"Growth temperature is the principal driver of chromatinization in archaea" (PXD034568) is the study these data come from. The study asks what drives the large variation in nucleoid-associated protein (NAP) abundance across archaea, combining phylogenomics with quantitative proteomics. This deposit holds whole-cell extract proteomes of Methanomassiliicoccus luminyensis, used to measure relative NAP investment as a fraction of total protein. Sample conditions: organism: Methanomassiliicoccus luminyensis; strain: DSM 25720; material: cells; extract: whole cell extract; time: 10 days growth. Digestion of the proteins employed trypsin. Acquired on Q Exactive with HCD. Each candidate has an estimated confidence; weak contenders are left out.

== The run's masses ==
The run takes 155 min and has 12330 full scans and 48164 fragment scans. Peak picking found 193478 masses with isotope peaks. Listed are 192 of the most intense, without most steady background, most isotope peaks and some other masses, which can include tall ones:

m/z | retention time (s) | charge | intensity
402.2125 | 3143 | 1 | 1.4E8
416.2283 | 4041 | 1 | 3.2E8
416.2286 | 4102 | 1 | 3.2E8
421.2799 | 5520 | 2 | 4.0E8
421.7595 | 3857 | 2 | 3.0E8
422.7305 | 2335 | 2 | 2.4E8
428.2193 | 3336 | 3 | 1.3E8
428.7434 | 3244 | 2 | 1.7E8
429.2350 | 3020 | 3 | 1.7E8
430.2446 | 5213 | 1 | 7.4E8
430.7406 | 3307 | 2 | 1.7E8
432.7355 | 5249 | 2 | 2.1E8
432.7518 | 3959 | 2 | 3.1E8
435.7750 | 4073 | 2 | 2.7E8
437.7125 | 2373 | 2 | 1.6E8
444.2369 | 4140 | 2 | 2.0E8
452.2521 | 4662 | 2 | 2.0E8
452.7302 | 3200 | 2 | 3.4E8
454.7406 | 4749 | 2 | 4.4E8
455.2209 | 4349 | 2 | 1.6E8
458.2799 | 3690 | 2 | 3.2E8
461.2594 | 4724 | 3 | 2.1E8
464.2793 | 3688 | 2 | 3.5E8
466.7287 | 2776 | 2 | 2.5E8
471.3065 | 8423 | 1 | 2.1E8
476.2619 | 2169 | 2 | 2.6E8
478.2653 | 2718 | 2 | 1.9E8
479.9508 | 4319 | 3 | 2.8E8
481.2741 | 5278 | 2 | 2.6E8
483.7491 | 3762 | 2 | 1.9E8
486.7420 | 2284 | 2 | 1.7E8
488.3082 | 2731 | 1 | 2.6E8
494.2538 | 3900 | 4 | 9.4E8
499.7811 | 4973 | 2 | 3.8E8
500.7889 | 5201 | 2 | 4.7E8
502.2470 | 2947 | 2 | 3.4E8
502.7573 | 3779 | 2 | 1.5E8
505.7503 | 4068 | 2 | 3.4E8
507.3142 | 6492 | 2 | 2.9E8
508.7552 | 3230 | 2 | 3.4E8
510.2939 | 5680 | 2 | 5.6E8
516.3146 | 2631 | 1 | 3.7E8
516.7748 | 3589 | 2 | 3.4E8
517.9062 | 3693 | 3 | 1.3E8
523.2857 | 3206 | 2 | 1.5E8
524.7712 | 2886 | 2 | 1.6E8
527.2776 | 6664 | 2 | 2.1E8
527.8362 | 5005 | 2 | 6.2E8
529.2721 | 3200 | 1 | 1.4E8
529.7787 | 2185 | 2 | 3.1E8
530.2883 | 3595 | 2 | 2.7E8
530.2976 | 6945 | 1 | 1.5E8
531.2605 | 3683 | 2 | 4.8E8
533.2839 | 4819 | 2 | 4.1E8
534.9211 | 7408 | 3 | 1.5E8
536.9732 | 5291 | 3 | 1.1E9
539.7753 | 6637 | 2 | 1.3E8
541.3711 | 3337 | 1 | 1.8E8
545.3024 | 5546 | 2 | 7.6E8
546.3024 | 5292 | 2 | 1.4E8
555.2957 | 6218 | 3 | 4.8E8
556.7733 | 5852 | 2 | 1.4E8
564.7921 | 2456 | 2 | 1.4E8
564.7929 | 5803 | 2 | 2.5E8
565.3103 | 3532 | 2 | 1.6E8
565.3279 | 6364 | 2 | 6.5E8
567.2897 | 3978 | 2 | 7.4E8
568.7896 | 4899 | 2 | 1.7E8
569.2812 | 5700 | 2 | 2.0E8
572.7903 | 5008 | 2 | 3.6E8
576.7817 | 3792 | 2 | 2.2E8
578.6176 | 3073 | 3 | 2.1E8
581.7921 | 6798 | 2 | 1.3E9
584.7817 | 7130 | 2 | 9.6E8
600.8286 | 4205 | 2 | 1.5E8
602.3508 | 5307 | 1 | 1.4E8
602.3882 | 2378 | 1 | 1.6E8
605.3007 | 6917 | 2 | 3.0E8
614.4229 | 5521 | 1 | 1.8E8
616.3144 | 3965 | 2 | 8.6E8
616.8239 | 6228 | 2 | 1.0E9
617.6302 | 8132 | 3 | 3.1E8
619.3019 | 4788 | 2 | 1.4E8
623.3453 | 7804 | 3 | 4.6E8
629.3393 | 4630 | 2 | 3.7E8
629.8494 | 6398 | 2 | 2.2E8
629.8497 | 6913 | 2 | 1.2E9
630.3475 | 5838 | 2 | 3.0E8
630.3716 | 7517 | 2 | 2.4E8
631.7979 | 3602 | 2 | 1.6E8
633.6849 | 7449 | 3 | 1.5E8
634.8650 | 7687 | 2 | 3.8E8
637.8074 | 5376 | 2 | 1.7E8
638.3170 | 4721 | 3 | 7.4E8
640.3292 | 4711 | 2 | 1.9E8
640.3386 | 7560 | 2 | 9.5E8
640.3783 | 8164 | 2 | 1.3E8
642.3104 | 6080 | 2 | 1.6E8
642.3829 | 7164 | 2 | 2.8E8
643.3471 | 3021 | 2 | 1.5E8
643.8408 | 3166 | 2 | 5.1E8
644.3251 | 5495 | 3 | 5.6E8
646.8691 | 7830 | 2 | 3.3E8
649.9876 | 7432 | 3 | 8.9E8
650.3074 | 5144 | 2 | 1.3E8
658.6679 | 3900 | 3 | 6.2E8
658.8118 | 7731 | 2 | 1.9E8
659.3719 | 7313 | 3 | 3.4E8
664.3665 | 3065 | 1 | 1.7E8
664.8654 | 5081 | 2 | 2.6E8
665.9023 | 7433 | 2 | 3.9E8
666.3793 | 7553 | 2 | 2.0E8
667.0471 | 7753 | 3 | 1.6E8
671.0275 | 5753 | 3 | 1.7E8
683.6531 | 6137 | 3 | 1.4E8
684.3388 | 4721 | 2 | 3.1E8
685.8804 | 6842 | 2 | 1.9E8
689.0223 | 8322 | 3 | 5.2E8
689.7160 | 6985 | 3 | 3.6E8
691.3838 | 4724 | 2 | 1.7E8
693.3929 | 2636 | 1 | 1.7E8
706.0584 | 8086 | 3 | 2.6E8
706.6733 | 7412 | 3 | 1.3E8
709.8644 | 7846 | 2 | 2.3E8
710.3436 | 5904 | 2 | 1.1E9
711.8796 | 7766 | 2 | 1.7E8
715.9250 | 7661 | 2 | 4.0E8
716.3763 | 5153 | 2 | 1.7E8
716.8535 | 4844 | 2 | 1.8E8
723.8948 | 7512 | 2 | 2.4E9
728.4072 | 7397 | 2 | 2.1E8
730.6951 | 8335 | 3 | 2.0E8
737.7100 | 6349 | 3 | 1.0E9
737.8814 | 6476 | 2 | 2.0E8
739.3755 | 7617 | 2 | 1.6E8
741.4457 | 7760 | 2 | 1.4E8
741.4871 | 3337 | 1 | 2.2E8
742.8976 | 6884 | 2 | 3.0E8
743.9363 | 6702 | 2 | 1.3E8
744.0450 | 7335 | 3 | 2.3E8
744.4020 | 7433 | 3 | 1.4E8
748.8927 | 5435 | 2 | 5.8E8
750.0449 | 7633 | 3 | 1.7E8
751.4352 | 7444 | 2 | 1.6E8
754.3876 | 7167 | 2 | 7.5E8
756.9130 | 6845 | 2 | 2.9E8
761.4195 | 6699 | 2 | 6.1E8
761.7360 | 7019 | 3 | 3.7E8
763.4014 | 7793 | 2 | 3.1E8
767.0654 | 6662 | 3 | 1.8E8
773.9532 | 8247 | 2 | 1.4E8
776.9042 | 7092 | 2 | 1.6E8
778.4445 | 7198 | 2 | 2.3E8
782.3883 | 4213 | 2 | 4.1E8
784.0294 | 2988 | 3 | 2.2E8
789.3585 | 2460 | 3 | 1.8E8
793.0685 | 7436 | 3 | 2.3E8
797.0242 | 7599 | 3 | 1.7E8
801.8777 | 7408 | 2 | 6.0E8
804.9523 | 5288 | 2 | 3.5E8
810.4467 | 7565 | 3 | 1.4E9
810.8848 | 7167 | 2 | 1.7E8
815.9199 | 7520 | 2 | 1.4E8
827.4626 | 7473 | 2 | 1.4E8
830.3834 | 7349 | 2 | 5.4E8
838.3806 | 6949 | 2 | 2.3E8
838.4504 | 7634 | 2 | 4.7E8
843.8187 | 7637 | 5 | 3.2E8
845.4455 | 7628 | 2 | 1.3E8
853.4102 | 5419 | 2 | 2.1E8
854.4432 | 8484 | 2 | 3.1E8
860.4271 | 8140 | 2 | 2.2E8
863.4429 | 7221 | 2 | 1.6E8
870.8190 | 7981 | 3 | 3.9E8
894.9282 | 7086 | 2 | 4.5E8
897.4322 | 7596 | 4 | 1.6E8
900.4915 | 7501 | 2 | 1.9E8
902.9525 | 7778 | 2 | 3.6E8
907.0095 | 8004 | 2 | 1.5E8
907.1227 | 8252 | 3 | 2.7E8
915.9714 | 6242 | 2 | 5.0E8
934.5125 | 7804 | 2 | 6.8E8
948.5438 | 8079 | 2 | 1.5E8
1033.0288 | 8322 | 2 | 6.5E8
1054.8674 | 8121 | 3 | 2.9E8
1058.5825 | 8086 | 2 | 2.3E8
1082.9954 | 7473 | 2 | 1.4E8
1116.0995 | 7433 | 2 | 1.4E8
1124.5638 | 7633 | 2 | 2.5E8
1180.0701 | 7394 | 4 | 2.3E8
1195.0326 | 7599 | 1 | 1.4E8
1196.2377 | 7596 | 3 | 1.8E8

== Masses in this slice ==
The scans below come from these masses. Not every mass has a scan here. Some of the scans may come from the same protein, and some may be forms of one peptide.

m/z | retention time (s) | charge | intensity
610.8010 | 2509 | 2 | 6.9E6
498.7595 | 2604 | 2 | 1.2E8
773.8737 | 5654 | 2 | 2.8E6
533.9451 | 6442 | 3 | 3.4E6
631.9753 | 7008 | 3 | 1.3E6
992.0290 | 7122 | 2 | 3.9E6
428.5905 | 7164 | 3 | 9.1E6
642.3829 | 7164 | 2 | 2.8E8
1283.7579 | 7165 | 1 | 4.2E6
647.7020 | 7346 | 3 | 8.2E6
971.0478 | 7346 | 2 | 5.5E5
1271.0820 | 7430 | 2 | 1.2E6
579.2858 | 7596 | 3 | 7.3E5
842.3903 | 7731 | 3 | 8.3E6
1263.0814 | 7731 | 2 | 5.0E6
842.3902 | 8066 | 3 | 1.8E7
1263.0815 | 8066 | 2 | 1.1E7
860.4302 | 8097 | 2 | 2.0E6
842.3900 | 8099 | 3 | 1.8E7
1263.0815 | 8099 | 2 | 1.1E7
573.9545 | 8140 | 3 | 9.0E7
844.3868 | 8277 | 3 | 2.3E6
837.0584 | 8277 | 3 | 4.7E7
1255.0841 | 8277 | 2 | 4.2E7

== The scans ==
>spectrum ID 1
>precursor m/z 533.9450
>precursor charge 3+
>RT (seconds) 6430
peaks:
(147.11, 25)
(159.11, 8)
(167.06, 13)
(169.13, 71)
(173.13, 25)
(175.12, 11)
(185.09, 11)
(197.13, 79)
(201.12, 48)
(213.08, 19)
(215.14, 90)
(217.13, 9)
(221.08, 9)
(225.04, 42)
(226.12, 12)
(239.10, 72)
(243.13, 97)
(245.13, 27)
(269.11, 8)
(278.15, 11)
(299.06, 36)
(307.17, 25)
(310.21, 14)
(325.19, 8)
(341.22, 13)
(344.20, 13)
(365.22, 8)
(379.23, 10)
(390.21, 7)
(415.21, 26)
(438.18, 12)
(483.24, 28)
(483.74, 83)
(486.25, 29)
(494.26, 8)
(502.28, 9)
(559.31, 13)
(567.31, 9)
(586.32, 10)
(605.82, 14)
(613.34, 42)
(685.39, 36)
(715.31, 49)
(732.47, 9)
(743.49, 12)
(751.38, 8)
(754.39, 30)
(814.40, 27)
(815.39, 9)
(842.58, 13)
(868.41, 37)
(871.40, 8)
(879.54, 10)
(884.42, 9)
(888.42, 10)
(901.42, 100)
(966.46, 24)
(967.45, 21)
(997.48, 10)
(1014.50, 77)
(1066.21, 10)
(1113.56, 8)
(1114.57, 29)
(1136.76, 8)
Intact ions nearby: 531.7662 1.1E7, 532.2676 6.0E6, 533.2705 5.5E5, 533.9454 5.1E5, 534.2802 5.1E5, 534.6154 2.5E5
Assignment: LEFPVISVNDAHMK
Confidence: confident, 99%
Source protein: Adenosylhomocysteinase (ahcY, R9T4M0, Methanomassiliicoccus intestinalis)
Identified fragments:
* 147.11 = y1
* 215.14 = a2
* 243.13 = b2
* 278.15 = y2
* 310.21 = internal PVI
* 344.20 = internal FPV
* 390.21 = b3
* 415.21 = y3
* 438.18 = internal NDAH
* 486.25 = y4
* 586.32 = b5
* 605.82 = y11²⁺
* 715.31 = y6
* 814.40 = y7
* 901.42 = y8
* 997.48 = y9-NH3
* 1014.50 = y9
* 1113.56 = y10
* 1114.57 = b10

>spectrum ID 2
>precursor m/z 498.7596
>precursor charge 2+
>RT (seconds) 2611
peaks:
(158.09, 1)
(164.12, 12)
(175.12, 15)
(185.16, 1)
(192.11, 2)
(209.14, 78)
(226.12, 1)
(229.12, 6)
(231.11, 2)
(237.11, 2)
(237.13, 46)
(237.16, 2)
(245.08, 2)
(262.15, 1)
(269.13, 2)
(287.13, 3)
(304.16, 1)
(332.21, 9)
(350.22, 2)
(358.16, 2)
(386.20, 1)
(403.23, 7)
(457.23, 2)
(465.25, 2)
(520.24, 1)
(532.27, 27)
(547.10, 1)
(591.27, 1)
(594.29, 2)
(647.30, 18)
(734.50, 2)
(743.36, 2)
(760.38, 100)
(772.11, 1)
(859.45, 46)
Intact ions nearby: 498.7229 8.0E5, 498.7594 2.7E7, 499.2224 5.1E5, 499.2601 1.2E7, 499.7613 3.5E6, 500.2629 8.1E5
Assignment: HVIDEVER
Confidence: confident, 99%
Source protein: Thermosome subunit (MMINT_18090, R9TCA0, Methanomassiliicoccus intestinalis)
Identified fragments:
* 158.09 = y1-NH3
* 175.12 = y1
* 209.14 = a2
* 229.12 = internal ID
* 237.13 = b2
* 245.08 = internal DE
* 287.13 = y2-NH3
* 304.16 = y2
* 332.21 = b3-H2O
* 350.22 = b3
* 358.16 = internal IDE
* 386.20 = y3-NH3
* 403.23 = y3
* 465.25 = b4
* 532.27 = y4
* 594.29 = b5
* 647.30 = y5
* 743.36 = y6-NH3
* 760.38 = y6
* 859.45 = y7

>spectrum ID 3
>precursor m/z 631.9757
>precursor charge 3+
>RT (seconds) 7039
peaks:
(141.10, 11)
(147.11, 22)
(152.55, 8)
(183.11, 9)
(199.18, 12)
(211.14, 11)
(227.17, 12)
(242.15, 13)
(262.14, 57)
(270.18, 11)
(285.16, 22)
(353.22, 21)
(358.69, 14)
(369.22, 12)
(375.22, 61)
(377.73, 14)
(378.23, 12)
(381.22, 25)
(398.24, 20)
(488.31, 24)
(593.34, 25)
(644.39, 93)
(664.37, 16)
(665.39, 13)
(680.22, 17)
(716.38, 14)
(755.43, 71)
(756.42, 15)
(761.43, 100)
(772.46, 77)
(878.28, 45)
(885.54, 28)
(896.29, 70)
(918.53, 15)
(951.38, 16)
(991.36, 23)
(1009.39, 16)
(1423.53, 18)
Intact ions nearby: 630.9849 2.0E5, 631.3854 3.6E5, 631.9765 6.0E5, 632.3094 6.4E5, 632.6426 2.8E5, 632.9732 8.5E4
Assignment: TGGSM(ox)DDSELIQGVIIDK
Confidence: confident, 99%
Source protein: Thermosome subunit (MMINT_18090, R9TCA0, Methanomassiliicoccus intestinalis)
Identified fragments:
* 147.11 = y1
* 199.18 = internal LI-CO
* 227.17 = internal LI
* 242.15 = internal IQ
* 262.14 = y2
* 270.18 = internal GVI
* 285.16 = internal QGV
* 375.22 = y3
* 377.73 = y7-H2O²⁺
* 398.24 = internal IQGV
* 488.31 = y4
* 644.39 = y6
* 680.22 = b7
* 755.43 = y7-NH3
* 772.46 = y7
* 878.28 = b9-H2O
* 885.54 = y8
* 896.29 = b9
* 991.36 = b10-H2O
* 1009.39 = b10

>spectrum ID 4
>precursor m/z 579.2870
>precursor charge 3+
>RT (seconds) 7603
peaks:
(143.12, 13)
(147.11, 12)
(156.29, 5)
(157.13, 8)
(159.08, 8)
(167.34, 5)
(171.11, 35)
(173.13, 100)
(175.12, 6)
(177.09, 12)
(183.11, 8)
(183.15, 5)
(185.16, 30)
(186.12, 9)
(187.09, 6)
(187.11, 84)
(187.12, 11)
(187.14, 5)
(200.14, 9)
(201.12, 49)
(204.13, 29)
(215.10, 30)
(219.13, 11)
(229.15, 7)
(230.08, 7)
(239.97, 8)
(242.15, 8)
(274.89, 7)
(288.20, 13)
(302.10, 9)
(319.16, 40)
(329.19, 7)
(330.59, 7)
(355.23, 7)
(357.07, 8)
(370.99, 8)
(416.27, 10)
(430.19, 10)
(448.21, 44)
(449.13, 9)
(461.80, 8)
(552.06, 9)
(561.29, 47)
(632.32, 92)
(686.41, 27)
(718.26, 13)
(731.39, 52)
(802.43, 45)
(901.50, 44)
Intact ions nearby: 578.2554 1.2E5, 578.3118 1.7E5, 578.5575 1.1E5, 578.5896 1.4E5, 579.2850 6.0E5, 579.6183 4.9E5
Assignment: none found

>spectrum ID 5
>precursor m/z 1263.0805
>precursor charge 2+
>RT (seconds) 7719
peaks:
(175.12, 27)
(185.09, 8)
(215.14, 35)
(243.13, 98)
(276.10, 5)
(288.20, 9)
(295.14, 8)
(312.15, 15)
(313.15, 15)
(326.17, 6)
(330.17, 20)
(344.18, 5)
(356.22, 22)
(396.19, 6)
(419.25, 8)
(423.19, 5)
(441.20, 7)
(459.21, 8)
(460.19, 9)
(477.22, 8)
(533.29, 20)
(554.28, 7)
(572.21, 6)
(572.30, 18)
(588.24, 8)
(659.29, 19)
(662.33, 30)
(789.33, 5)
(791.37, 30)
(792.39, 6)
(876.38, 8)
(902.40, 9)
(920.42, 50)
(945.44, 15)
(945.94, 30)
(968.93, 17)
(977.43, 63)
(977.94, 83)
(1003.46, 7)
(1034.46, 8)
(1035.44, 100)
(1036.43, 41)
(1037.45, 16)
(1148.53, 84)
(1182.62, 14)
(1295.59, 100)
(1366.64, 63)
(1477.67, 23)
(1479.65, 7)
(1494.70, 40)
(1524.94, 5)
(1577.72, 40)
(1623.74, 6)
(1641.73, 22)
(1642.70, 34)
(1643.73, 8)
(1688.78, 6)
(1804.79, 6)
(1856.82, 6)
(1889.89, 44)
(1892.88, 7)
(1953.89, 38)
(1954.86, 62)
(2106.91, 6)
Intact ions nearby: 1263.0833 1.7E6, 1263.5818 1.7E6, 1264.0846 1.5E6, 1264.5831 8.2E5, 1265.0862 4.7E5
Assignment: IEITDPSQM(ox)QAFLDEEENMLR
Confidence: confident, 99%
Source protein: Thermosome subunit (MMINT_18090, R9TCA0, Methanomassiliicoccus intestinalis)
Identified fragments:
* 175.12 = y1
* 185.09 = internal PS
* 215.14 = a2
* 243.13 = b2
* 276.10 = internal QM(ox)
* 288.20 = y2
* 295.14 = internal PSQ-H2O
* 312.15 = internal ITD-H2O
* 313.15 = internal PSQ
* 326.17 = internal EIT-H2O
* 330.17 = internal ITD
* 344.18 = internal EIT
* 356.22 = b3
* 419.25 = y3
* 459.21 = internal EITD
* 460.19 = internal PSQM(ox)
* 533.29 = y4
* 554.28 = b5-H2O
* 572.30 = b5
* 588.24 = internal PSQM(ox)Q
* 659.29 = internal PSQM(ox)QA
* 662.33 = y5
* 791.37 = y6
* 876.38 = y14-H2O²⁺
* 902.40 = y7-H2O
* 920.42 = y7
* 945.44 = y16-CH4SO²⁺
* 945.94 = y16-CH4SO²⁺ iso1
* 968.93 = y16-NH3²⁺
* 977.43 = y16²⁺
* 977.94 = y16²⁺ iso1
* 1035.44 = y8
* 1148.53 = y9
* 1295.59 = y10
* 1366.64 = y11
* 1477.67 = y12-NH3
* 1494.70 = y12
* 1577.72 = y13-CH4SO
* 1641.73 = y13
* 1856.82 = y15
* 1953.89 = y16
* 2106.91 = b18

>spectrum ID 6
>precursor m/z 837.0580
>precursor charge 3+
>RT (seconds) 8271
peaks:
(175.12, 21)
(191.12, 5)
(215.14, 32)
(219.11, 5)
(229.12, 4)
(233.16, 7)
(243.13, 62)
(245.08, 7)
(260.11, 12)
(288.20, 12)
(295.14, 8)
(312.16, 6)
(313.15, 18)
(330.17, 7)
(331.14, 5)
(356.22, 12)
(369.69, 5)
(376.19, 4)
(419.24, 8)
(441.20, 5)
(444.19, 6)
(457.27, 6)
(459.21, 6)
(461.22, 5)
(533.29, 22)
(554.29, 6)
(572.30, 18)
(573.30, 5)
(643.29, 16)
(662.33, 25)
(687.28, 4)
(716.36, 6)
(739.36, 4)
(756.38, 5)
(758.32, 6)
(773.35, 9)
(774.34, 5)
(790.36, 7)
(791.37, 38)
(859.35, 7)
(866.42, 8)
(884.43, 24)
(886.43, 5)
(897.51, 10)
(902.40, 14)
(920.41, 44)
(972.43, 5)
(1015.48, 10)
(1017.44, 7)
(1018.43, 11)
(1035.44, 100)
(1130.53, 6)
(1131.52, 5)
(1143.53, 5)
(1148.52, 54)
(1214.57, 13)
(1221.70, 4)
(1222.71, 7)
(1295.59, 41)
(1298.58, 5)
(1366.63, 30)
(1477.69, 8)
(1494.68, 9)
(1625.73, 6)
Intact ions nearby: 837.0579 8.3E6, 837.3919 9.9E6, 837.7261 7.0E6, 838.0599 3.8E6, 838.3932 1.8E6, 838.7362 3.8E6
Relative to scan 5, this peptide measures about 15.99 Da lighter. The peaks in common include scan 5's y5, y6, y7, y8, y9, y10, y11 and y12. Shifted by that mass: scan 5's y13 to 1625.73.
Assignment: IEITDPSQMQAFLDEEENMLR
Confidence: confident, 99%
Source protein: Thermosome subunit (MMINT_18090, R9TCA0, Methanomassiliicoccus intestinalis)
Identified fragments:
* 175.12 = y1
* 191.12 = internal AF-CO
* 215.14 = a2
* 219.11 = internal AF
* 229.12 = internal LD
* 243.13 = b2
* 245.08 = internal DE
* 260.11 = internal QM
* 288.20 = y2
* 295.14 = internal PSQ-H2O
* 312.16 = internal ITD-H2O
* 313.15 = internal PSQ
* 330.17 = internal ITD
* 331.14 = internal MQA
* 356.22 = b3
* 376.19 = internal FLD
* 419.24 = y3
* 444.19 = internal PSQM
* 457.27 = b4
* 459.21 = internal EITD
* 533.29 = y4
* 554.29 = b5-H2O
* 643.29 = internal PSQMQA
* 662.33 = y5
* 756.38 = b7
* 774.34 = y6-NH3
* 791.37 = y6
* 866.42 = b8-H2O
* 884.43 = b8
* 902.40 = y7-H2O
* 920.41 = y7
* 1015.48 = b9
* 1017.44 = y8-H2O
* 1035.44 = y8
* 1143.53 = b10
* 1148.52 = y9
* 1214.57 = b11
* 1295.59 = y10
* 1366.63 = y11
* 1494.68 = y12
* 1625.73 = y13

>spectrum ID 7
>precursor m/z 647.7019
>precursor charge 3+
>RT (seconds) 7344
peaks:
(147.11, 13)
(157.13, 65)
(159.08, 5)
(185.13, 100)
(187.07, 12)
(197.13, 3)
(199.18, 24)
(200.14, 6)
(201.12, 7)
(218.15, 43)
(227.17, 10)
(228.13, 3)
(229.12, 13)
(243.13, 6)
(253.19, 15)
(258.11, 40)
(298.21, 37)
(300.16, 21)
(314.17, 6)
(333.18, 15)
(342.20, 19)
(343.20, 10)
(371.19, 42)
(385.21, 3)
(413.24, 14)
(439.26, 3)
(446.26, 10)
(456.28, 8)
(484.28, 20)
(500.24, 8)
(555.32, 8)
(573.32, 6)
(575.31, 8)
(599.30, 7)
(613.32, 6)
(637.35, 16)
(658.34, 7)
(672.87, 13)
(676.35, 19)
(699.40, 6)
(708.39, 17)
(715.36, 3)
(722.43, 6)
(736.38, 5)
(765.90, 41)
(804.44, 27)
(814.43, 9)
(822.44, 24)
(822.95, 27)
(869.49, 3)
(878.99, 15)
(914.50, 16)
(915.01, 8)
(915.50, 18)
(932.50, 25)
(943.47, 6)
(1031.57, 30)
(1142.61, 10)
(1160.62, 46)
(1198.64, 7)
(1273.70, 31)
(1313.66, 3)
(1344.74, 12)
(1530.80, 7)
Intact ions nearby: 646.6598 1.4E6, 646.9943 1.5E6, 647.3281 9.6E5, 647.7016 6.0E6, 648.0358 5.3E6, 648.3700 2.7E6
Assignment: IALLDAAIEVQKTEIDAK
Confidence: confident, 99%
Source protein: Thermosome subunit (MMINT_18090, R9TCA0, Methanomassiliicoccus intestinalis)
Identified fragments:
* 147.11 = y1
* 157.13 = a2
* 159.08 = internal DA-CO
* 185.13 = b2
* 187.07 = internal DA
* 199.18 = internal LL-CO
* 200.14 = y2-H2O
* 201.12 = y2-NH3
* 218.15 = y2
* 227.17 = internal LL
* 228.13 = internal VQ
* 229.12 = internal LD
* 243.13 = internal IE
* 258.11 = internal DAA
* 298.21 = b3
* 300.16 = internal LDA
* 314.17 = internal AIE
* 333.18 = y3
* 342.20 = internal LLD
* 371.19 = internal LDAA
* 385.21 = internal AAIE
* 413.24 = internal ALLD
* 446.26 = y4
* 575.31 = y5
* 637.35 = y11²⁺
* 658.34 = y6-H2O
* 672.87 = y12²⁺
* 676.35 = y6
* 708.39 = y13²⁺
* 765.90 = y14²⁺
* 804.44 = y7
* 822.44 = y15²⁺
* 822.95 = y15²⁺ iso1
* 878.99 = y16²⁺
* 914.50 = y17²⁺
* 932.50 = y8
* 1031.57 = y9
* 1142.61 = y10-H2O
* 1160.62 = y10
* 1273.70 = y11
* 1344.74 = y12
* 1530.80 = y14

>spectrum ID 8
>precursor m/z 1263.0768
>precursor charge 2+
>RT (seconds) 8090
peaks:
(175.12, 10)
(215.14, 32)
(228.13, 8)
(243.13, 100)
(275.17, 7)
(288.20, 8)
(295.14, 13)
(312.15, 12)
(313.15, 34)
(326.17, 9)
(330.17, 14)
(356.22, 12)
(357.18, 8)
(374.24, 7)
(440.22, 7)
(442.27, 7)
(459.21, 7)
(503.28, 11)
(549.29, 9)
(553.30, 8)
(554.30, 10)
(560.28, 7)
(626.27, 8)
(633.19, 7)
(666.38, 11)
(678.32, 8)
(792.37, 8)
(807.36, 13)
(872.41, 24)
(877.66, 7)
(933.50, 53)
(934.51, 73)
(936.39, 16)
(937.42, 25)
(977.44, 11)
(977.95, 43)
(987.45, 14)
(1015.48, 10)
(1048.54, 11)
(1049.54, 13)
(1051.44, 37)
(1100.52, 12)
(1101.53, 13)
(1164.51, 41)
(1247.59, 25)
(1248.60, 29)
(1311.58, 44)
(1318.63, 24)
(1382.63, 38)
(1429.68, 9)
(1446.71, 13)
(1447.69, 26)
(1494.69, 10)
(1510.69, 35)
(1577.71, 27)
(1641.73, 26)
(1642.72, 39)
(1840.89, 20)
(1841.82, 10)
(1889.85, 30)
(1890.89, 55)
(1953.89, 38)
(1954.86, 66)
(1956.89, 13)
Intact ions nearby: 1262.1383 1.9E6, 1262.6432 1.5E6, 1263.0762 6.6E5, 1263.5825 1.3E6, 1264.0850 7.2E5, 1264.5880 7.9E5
The same precursor as scan 5, but 6 min later. A modification may sit on another residue here, which would move the fragments between the two sites. Recurring here: that scan's b2, b3, y1, y2, y13, y16 and y16²⁺.
Assignment: IEITDPSQMQAFLDEEENM(ox)LR
Confidence: confident, 99%
Source protein: Thermosome subunit (MMINT_18090, R9TCA0, Methanomassiliicoccus intestinalis)
Identified fragments:
* 175.12 = y1
* 215.14 = a2
* 243.13 = b2
* 288.20 = y2
* 295.14 = internal PSQ-H2O
* 312.15 = internal ITD-H2O
* 313.15 = internal PSQ
* 330.17 = internal ITD
* 356.22 = b3
* 459.21 = internal EITD
* 549.29 = y4
* 678.32 = y5
* 807.36 = y6
* 872.41 = y7-CH4SO
* 977.44 = y16²⁺
* 987.45 = y8-CH4SO
* 1015.48 = b9
* 1051.44 = y8
* 1100.52 = y9-CH4SO
* 1101.53 = y9-CH4SO iso1
* 1164.51 = y9
* 1247.59 = y10-CH4SO
* 1248.60 = y10-CH4SO iso1
* 1311.58 = y10
* 1318.63 = y11-CH4SO
* 1382.63 = y11
* 1510.69 = y12
* 1641.73 = y13
* 1953.89 = y16

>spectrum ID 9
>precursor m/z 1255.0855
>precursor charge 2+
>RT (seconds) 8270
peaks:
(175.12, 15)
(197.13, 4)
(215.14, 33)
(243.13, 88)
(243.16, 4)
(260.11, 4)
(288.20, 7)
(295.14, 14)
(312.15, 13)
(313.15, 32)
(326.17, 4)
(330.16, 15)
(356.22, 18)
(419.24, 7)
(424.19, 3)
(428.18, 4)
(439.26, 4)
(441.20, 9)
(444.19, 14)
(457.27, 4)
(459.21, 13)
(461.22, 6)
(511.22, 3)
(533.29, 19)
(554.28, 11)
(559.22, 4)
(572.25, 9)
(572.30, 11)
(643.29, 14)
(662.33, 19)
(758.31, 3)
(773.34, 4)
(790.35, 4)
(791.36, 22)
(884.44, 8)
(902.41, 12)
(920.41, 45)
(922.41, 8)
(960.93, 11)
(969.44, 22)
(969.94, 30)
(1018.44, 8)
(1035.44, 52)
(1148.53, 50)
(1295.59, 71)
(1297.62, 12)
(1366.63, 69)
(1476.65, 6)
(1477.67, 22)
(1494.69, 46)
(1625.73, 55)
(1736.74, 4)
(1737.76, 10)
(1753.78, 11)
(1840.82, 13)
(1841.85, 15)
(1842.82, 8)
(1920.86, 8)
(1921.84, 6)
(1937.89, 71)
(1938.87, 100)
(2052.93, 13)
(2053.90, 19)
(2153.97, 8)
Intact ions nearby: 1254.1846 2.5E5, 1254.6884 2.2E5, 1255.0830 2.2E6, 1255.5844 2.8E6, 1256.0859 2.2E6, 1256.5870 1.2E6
The same neutral mass as scan 6, at another charge and at about the same time. Recurring here: that scan's y6, y7, y8, y9, y10, y11, y12 and y13.
Assignment: IEITDPSQMQAFLDEEENMLR
Confidence: confident, 99%
Source protein: Thermosome subunit (MMINT_18090, R9TCA0, Methanomassiliicoccus intestinalis)
Identified fragments:
* 175.12 = y1
* 215.14 = a2
* 243.13 = b2
* 260.11 = internal QM
* 288.20 = y2
* 295.14 = internal PSQ-H2O
* 312.15 = internal ITD-H2O
* 313.15 = internal PSQ
* 330.16 = internal ITD
* 356.22 = b3
* 419.24 = y3
* 428.18 = internal DPSQ
* 439.26 = b4-H2O
* 444.19 = internal PSQM
* 457.27 = b4
* 459.21 = internal EITD
* 533.29 = y4
* 554.28 = b5-H2O
* 572.25 = internal PSQMQ
* 572.30 = b5
* 643.29 = internal PSQMQA
* 662.33 = y5
* 791.36 = y6
* 884.44 = b8
* 902.41 = y7-H2O
* 920.41 = y7
* 960.93 = y16-NH3²⁺
* 969.44 = y16²⁺
* 969.94 = y16²⁺ iso1
* 1018.44 = y17-NH3²⁺
* 1035.44 = y8
* 1148.53 = y9
* 1295.59 = y10
* 1366.63 = y11
* 1477.67 = y12-NH3
* 1494.69 = y12
* 1625.73 = y13
* 1753.78 = y14
* 1840.82 = y15
* 1920.86 = y16-NH3
* 1937.89 = y16
* 2153.97 = y18

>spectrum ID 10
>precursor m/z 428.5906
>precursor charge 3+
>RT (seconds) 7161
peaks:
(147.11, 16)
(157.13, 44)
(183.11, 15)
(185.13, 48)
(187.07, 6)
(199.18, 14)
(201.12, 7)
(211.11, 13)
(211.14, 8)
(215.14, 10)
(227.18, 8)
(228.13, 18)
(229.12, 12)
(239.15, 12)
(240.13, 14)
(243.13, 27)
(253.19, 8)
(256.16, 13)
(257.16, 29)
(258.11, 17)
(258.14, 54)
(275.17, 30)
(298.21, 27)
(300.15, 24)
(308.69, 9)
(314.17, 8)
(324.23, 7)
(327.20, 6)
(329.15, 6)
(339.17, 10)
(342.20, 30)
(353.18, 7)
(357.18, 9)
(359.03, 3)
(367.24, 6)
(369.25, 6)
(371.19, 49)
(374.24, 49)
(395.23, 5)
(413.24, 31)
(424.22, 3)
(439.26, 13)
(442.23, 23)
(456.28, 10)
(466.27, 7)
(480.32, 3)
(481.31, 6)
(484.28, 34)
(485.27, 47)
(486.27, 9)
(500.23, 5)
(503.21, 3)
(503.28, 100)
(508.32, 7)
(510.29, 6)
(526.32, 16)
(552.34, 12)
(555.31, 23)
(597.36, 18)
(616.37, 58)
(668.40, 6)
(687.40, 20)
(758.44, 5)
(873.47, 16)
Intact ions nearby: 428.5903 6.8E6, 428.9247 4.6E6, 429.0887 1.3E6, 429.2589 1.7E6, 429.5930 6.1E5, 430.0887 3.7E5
Compared with scan 7, the neutral mass is about 657.33 Da lighter. Shared peaks include scan 7's b2, b3 and y1. Shifted by that mass, divided by the ion's charge: scan 7's y8 to 275.17 (y2 here), y9 to 374.24 (y3 here), y10 to 503.28 (y4 here), y11 to 616.37 (y5 here), y11²⁺ to 308.69 (y5²⁺ here).
Assignment: IALLDAAIEVQK
Confidence: confident, 99%
Source protein: Thermosome subunit (MMINT_18090, R9TCA0, Methanomassiliicoccus intestinalis)
Identified fragments:
* 147.11 = y1
* 157.13 = a2
* 185.13 = b2
* 187.07 = internal DA
* 199.18 = internal LL-CO
* 201.12 = internal LD-CO
* 215.14 = internal IE-CO
* 227.18 = internal LL
* 228.13 = internal VQ
* 229.12 = internal LD
* 243.13 = internal IE
* 256.16 = internal AAI
* 257.16 = y2-H2O
* 258.11 = internal DAA
* 258.14 = y2-NH3
* 275.17 = y2
* 298.21 = b3
* 300.15 = internal LDA
* 308.69 = y5²⁺
* 314.17 = internal AIE
* 339.17 = internal EVQ-H2O
* 342.20 = internal LLD
* 357.18 = internal EVQ
* 371.19 = internal LDAA
* 374.24 = y3
* 413.24 = internal ALLD
* 485.27 = y4-H2O
* 503.28 = y4
* 508.32 = b5-H2O
* 526.32 = b5
* 597.36 = b6
* 616.37 = y5
* 668.40 = b7
* 687.40 = y6
* 758.44 = y7
* 873.47 = y8

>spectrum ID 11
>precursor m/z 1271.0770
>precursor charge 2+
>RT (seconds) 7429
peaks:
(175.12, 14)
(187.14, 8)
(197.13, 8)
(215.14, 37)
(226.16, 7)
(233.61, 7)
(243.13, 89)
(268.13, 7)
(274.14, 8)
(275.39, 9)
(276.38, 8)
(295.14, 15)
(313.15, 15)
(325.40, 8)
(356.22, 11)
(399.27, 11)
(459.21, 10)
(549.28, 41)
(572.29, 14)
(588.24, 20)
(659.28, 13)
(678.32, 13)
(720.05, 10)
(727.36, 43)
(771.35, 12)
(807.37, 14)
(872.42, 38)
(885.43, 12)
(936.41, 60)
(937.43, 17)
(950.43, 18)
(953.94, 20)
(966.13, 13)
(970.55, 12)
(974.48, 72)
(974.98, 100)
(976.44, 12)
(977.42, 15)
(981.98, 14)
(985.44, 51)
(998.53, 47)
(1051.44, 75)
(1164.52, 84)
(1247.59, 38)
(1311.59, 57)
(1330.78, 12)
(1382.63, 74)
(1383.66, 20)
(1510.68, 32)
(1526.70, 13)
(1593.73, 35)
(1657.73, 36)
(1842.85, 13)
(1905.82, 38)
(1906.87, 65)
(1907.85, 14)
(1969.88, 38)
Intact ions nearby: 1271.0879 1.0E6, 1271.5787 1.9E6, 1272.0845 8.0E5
Compared with scan 5, the neutral mass is about 15.99 Da heavier. The peaks in common include scan 5's b2, b3, b5 and y1. Shifted by that mass: that scan's y4 to 549.28, y5 to 678.32, y6 to 807.37, y7 to 936.41, y8 to 1051.44.
Assignment: IEITDPSQM(ox)QAFLDEEENM(ox)LR
Confidence: confident, 99%
Source protein: Thermosome subunit (MMINT_18090, R9TCA0, Methanomassiliicoccus intestinalis)
Identified fragments:
* 175.12 = y1
* 215.14 = a2
* 243.13 = b2
* 295.14 = internal PSQ-H2O
* 313.15 = internal PSQ
* 356.22 = b3
* 549.28 = y4
* 572.29 = b5
* 588.24 = internal PSQM(ox)Q
* 659.28 = internal PSQM(ox)QA
* 678.32 = y5
* 807.37 = y6
* 936.41 = y7
* 976.44 = y16-H2O²⁺
* 985.44 = y16²⁺
* 1051.44 = y8
* 1164.52 = y9
* 1247.59 = y10-CH4SO
* 1311.59 = y10
* 1382.63 = y11
* 1510.68 = y12
* 1593.73 = y13-CH4SO
* 1657.73 = y13
* 1969.88 = y16

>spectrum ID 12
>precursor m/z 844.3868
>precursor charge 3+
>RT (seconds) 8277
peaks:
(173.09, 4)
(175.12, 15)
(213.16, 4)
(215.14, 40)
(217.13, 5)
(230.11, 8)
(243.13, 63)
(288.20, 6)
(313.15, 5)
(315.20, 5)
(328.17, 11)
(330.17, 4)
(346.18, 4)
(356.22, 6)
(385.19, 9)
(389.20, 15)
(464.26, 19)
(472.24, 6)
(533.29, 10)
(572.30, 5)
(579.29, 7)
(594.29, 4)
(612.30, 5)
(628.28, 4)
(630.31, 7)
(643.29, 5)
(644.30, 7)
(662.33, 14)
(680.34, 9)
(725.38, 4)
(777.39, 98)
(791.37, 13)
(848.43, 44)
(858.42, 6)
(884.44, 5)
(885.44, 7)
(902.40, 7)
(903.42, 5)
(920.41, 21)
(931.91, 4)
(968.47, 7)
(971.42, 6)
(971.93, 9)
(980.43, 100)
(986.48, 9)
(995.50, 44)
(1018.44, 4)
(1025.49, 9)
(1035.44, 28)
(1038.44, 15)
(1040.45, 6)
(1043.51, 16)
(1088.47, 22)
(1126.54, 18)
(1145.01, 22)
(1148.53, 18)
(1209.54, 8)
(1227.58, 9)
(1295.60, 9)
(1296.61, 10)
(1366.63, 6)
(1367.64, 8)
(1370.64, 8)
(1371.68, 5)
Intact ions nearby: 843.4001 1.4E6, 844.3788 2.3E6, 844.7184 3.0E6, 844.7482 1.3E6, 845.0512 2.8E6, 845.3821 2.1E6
Assignment: unassigned

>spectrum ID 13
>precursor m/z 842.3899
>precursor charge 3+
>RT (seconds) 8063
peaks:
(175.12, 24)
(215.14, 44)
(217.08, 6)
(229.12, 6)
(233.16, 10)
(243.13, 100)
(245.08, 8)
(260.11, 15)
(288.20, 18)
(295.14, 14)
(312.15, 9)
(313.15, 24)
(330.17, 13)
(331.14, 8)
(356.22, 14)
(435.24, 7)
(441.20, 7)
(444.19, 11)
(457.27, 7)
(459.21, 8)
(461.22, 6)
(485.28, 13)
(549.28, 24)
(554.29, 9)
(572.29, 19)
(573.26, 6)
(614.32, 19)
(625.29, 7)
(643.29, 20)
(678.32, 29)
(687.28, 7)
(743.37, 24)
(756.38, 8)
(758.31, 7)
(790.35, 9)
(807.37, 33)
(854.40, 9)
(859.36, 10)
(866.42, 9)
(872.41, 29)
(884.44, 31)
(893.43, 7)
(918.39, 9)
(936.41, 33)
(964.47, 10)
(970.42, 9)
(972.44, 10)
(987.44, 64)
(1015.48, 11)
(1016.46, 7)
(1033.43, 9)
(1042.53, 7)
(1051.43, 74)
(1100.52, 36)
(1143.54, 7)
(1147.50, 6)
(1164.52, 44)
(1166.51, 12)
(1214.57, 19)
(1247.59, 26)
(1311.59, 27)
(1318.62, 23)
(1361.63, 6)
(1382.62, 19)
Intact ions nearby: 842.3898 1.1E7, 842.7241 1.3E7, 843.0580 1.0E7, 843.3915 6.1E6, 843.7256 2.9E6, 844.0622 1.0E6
Same neutral mass as scan 5, at another charge, but 6 min later. A modification may sit on another residue here, which would move the fragments between the two sites. Recurring here: that scan's b2, b3, b5, y1 and y2.
Assignment: IEITDPSQMQAFLDEEENM(ox)LR
Confidence: confident, 99%
Source protein: Thermosome subunit (MMINT_18090, R9TCA0, Methanomassiliicoccus intestinalis)
Identified fragments:
* 175.12 = y1
* 215.14 = a2
* 217.08 = internal TD
* 229.12 = internal LD
* 243.13 = b2
* 245.08 = internal DE
* 260.11 = internal QM
* 288.20 = y2
* 295.14 = internal PSQ-H2O
* 312.15 = internal ITD-H2O
* 313.15 = internal PSQ
* 330.17 = internal ITD
* 331.14 = internal MQA
* 356.22 = b3
* 435.24 = y3
* 444.19 = internal PSQM
* 457.27 = b4
* 459.21 = internal EITD
* 485.28 = y4-CH4SO
* 549.28 = y4
* 572.29 = b5
* 614.32 = y5-CH4SO
* 643.29 = internal PSQMQA
* 678.32 = y5
* 743.37 = y6-CH4SO
* 756.38 = b7
* 807.37 = y6
* 866.42 = b8-H2O
* 872.41 = y7-CH4SO
* 884.44 = b8
* 918.39 = y7-H2O
* 936.41 = y7
* 987.44 = y8-CH4SO
* 1015.48 = b9
* 1033.43 = y8-H2O
* 1051.43 = y8
* 1100.52 = y9-CH4SO
* 1143.54 = b10
* 1164.52 = y9
* 1214.57 = b11
* 1247.59 = y10-CH4SO
* 1311.59 = y10
* 1318.62 = y11-CH4SO
* 1361.63 = b12
* 1382.62 = y11

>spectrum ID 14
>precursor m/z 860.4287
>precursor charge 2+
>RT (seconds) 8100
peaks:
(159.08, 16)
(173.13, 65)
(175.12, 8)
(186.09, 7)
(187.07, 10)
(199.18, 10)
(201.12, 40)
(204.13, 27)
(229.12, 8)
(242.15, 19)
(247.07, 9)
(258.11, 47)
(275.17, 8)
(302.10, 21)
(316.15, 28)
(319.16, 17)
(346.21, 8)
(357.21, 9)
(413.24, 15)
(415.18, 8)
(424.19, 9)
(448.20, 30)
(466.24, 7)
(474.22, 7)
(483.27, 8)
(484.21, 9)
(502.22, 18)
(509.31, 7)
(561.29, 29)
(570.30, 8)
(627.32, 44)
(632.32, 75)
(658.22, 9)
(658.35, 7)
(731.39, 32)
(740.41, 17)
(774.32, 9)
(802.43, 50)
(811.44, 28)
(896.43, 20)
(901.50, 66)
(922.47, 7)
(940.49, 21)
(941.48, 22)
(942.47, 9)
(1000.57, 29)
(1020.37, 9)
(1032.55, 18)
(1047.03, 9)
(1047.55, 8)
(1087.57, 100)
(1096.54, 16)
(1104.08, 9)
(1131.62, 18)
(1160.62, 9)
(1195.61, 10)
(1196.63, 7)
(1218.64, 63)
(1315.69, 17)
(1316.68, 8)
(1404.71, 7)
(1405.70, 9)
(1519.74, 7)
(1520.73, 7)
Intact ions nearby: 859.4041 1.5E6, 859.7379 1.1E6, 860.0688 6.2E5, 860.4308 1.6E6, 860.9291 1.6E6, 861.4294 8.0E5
Assignment: SLDDAMSVVAVAVE(me)DGK
Confidence: tentative, 50%
Source protein: Thermosome subunit (MMINT_18090, R9TCA0, Methanomassiliicoccus intestinalis), if the peptide is right
Identified fragments:
* 159.08 = internal DA-CO
* 173.13 = a2
* 187.07 = internal DA
* 201.12 = b2
* 204.13 = y2
* 229.12 = internal LD
* 242.15 = internal AVA
* 302.10 = internal DDA
* 316.15 = b3
* 319.16 = y3
* 357.21 = internal SVVA
* 413.24 = internal VAVE(me)
* 415.18 = internal LDDA
* 474.22 = a5
* 484.21 = b5-H2O
* 502.22 = b5
* 561.29 = y5
* 632.32 = y6
* 731.39 = y7
* 802.43 = y8
* 901.50 = y9
* 1000.57 = y10
* 1218.64 = y12
* 1404.71 = y14
* 1519.74 = y15
* 1520.73 = y15 iso1

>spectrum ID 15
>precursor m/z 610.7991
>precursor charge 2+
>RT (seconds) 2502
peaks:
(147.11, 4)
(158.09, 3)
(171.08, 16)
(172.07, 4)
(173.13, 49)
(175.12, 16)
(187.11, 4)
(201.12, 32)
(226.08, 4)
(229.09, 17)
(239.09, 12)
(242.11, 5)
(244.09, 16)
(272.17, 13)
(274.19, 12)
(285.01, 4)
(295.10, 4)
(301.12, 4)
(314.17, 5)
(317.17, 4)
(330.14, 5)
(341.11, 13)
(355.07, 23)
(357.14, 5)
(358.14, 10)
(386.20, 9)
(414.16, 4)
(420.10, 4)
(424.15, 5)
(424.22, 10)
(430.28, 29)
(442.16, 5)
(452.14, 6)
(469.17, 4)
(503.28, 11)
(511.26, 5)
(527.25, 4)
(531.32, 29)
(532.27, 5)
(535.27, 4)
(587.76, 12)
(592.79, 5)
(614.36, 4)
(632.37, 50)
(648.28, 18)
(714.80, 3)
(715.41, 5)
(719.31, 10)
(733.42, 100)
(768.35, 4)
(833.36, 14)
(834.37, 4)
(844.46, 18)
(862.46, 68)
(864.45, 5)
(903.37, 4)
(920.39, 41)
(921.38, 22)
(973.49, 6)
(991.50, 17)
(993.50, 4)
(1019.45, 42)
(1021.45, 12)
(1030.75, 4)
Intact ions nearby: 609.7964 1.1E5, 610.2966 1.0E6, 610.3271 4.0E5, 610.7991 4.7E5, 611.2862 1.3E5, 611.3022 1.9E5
Assignment: GGNEETTTGVVR with an M+1 precursor
Confidence: confident, 99%
Source protein: Adenosylhomocysteinase (ahcY, R9T4M0, Methanomassiliicoccus intestinalis)
Identified fragments:
* 158.09 = y1-NH3
* 172.07 = internal GN
* 175.12 = y1
* 226.08 = internal NE-H2O
* 229.09 = b3
* 244.09 = internal NE
* 274.19 = y2
* 330.14 = a4
* 341.11 = b4-NH3
* 358.14 = b4
* 430.28 = y4
* 469.17 = b5-H2O
* 531.32 = y5
* 614.36 = y6-H2O
* 632.37 = y6
* 715.41 = y7-H2O
* 733.42 = y7
* 844.46 = y8-H2O
* 862.46 = y8
* 973.49 = y9-H2O
* 991.50 = y9

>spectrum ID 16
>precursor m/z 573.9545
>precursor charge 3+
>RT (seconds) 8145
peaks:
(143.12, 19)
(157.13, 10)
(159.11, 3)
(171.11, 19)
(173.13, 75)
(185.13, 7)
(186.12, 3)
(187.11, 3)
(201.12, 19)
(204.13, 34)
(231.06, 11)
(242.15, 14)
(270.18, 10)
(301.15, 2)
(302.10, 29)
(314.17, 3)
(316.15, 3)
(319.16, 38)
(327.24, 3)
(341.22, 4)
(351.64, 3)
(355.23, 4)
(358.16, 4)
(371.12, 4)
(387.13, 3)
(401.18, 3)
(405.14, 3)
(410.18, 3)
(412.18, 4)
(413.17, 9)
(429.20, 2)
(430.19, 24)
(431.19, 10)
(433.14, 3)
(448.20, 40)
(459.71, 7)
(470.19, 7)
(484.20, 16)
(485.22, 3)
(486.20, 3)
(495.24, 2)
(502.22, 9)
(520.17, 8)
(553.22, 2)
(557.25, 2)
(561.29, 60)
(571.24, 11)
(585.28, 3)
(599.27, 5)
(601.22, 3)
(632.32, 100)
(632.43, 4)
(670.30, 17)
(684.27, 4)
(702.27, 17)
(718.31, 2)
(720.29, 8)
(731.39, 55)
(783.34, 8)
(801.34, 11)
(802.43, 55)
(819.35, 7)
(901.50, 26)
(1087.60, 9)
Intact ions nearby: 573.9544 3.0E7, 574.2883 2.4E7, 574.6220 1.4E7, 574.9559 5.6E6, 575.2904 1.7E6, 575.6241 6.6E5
Assignment: unassigned

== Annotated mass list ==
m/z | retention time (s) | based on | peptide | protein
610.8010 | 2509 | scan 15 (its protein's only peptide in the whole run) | GGNEETTTGVVR with an M+1 precursor | ahcY (rests on one peptide)
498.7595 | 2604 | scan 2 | HVIDEVER | Thermosome subunit (R9TCA0)
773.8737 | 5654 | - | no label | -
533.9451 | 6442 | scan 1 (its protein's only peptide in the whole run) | LEFPVISVNDAHMK | ahcY (rests on one peptide)
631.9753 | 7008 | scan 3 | TGGSM(ox)DDSELIQGVIIDK | Thermosome subunit (R9TCA0)
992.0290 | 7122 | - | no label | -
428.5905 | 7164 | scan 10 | IALLDAAIEVQK | Thermosome subunit (R9TCA0)
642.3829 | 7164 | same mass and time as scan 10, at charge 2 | IALLDAAIEVQK | Thermosome subunit (R9TCA0)
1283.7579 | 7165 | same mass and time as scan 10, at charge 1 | IALLDAAIEVQK | Thermosome subunit (R9TCA0)
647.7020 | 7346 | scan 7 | IALLDAAIEVQKTEIDAK | Thermosome subunit (R9TCA0)
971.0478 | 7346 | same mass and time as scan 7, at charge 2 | IALLDAAIEVQKTEIDAK | Thermosome subunit (R9TCA0)
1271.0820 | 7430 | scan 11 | IEITDPSQM(ox)QAFLDEEENM(ox)LR | Thermosome subunit (R9TCA0)
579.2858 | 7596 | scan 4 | no label | -
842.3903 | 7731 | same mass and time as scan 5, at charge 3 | IEITDPSQM(ox)QAFLDEEENMLR | Thermosome subunit (R9TCA0)
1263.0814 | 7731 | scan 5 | IEITDPSQM(ox)QAFLDEEENMLR | Thermosome subunit (R9TCA0)
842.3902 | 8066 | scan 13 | IEITDPSQMQAFLDEEENM(ox)LR | Thermosome subunit (R9TCA0)
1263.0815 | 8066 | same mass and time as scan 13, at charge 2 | IEITDPSQMQAFLDEEENM(ox)LR | Thermosome subunit (R9TCA0)
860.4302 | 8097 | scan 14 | SLDDAMSVVAVAVE(me)DGK (only a guess) | Thermosome subunit (R9TCA0), if the peptide is right
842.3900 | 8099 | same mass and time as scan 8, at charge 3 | IEITDPSQMQAFLDEEENM(ox)LR | Thermosome subunit (R9TCA0)
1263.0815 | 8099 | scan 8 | IEITDPSQMQAFLDEEENM(ox)LR | Thermosome subunit (R9TCA0)
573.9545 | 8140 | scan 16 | no label | -
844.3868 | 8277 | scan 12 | no label | -
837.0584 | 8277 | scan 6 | IEITDPSQMQAFLDEEENMLR | Thermosome subunit (R9TCA0)
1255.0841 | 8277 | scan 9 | IEITDPSQMQAFLDEEENMLR | Thermosome subunit (R9TCA0)

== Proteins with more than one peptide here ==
- Scans 1 and 15: 2 peptides of Adenosylhomocysteinase (ahcY, R9T4M0, Methanomassiliicoccus intestinalis). These scans cover residues 140-151 and 161-174 of its 412 residues.
- Scans 2, 3, 5, 6, 7, 8, 9, 10, 11 and 13: 5 peptides of Thermosome subunit (MMINT_18090, R9TCA0, Methanomassiliicoccus intestinalis). These scans cover residues 205-222, 238-276 and 381-388 of its 545 residues. Scan 14 may belong here too.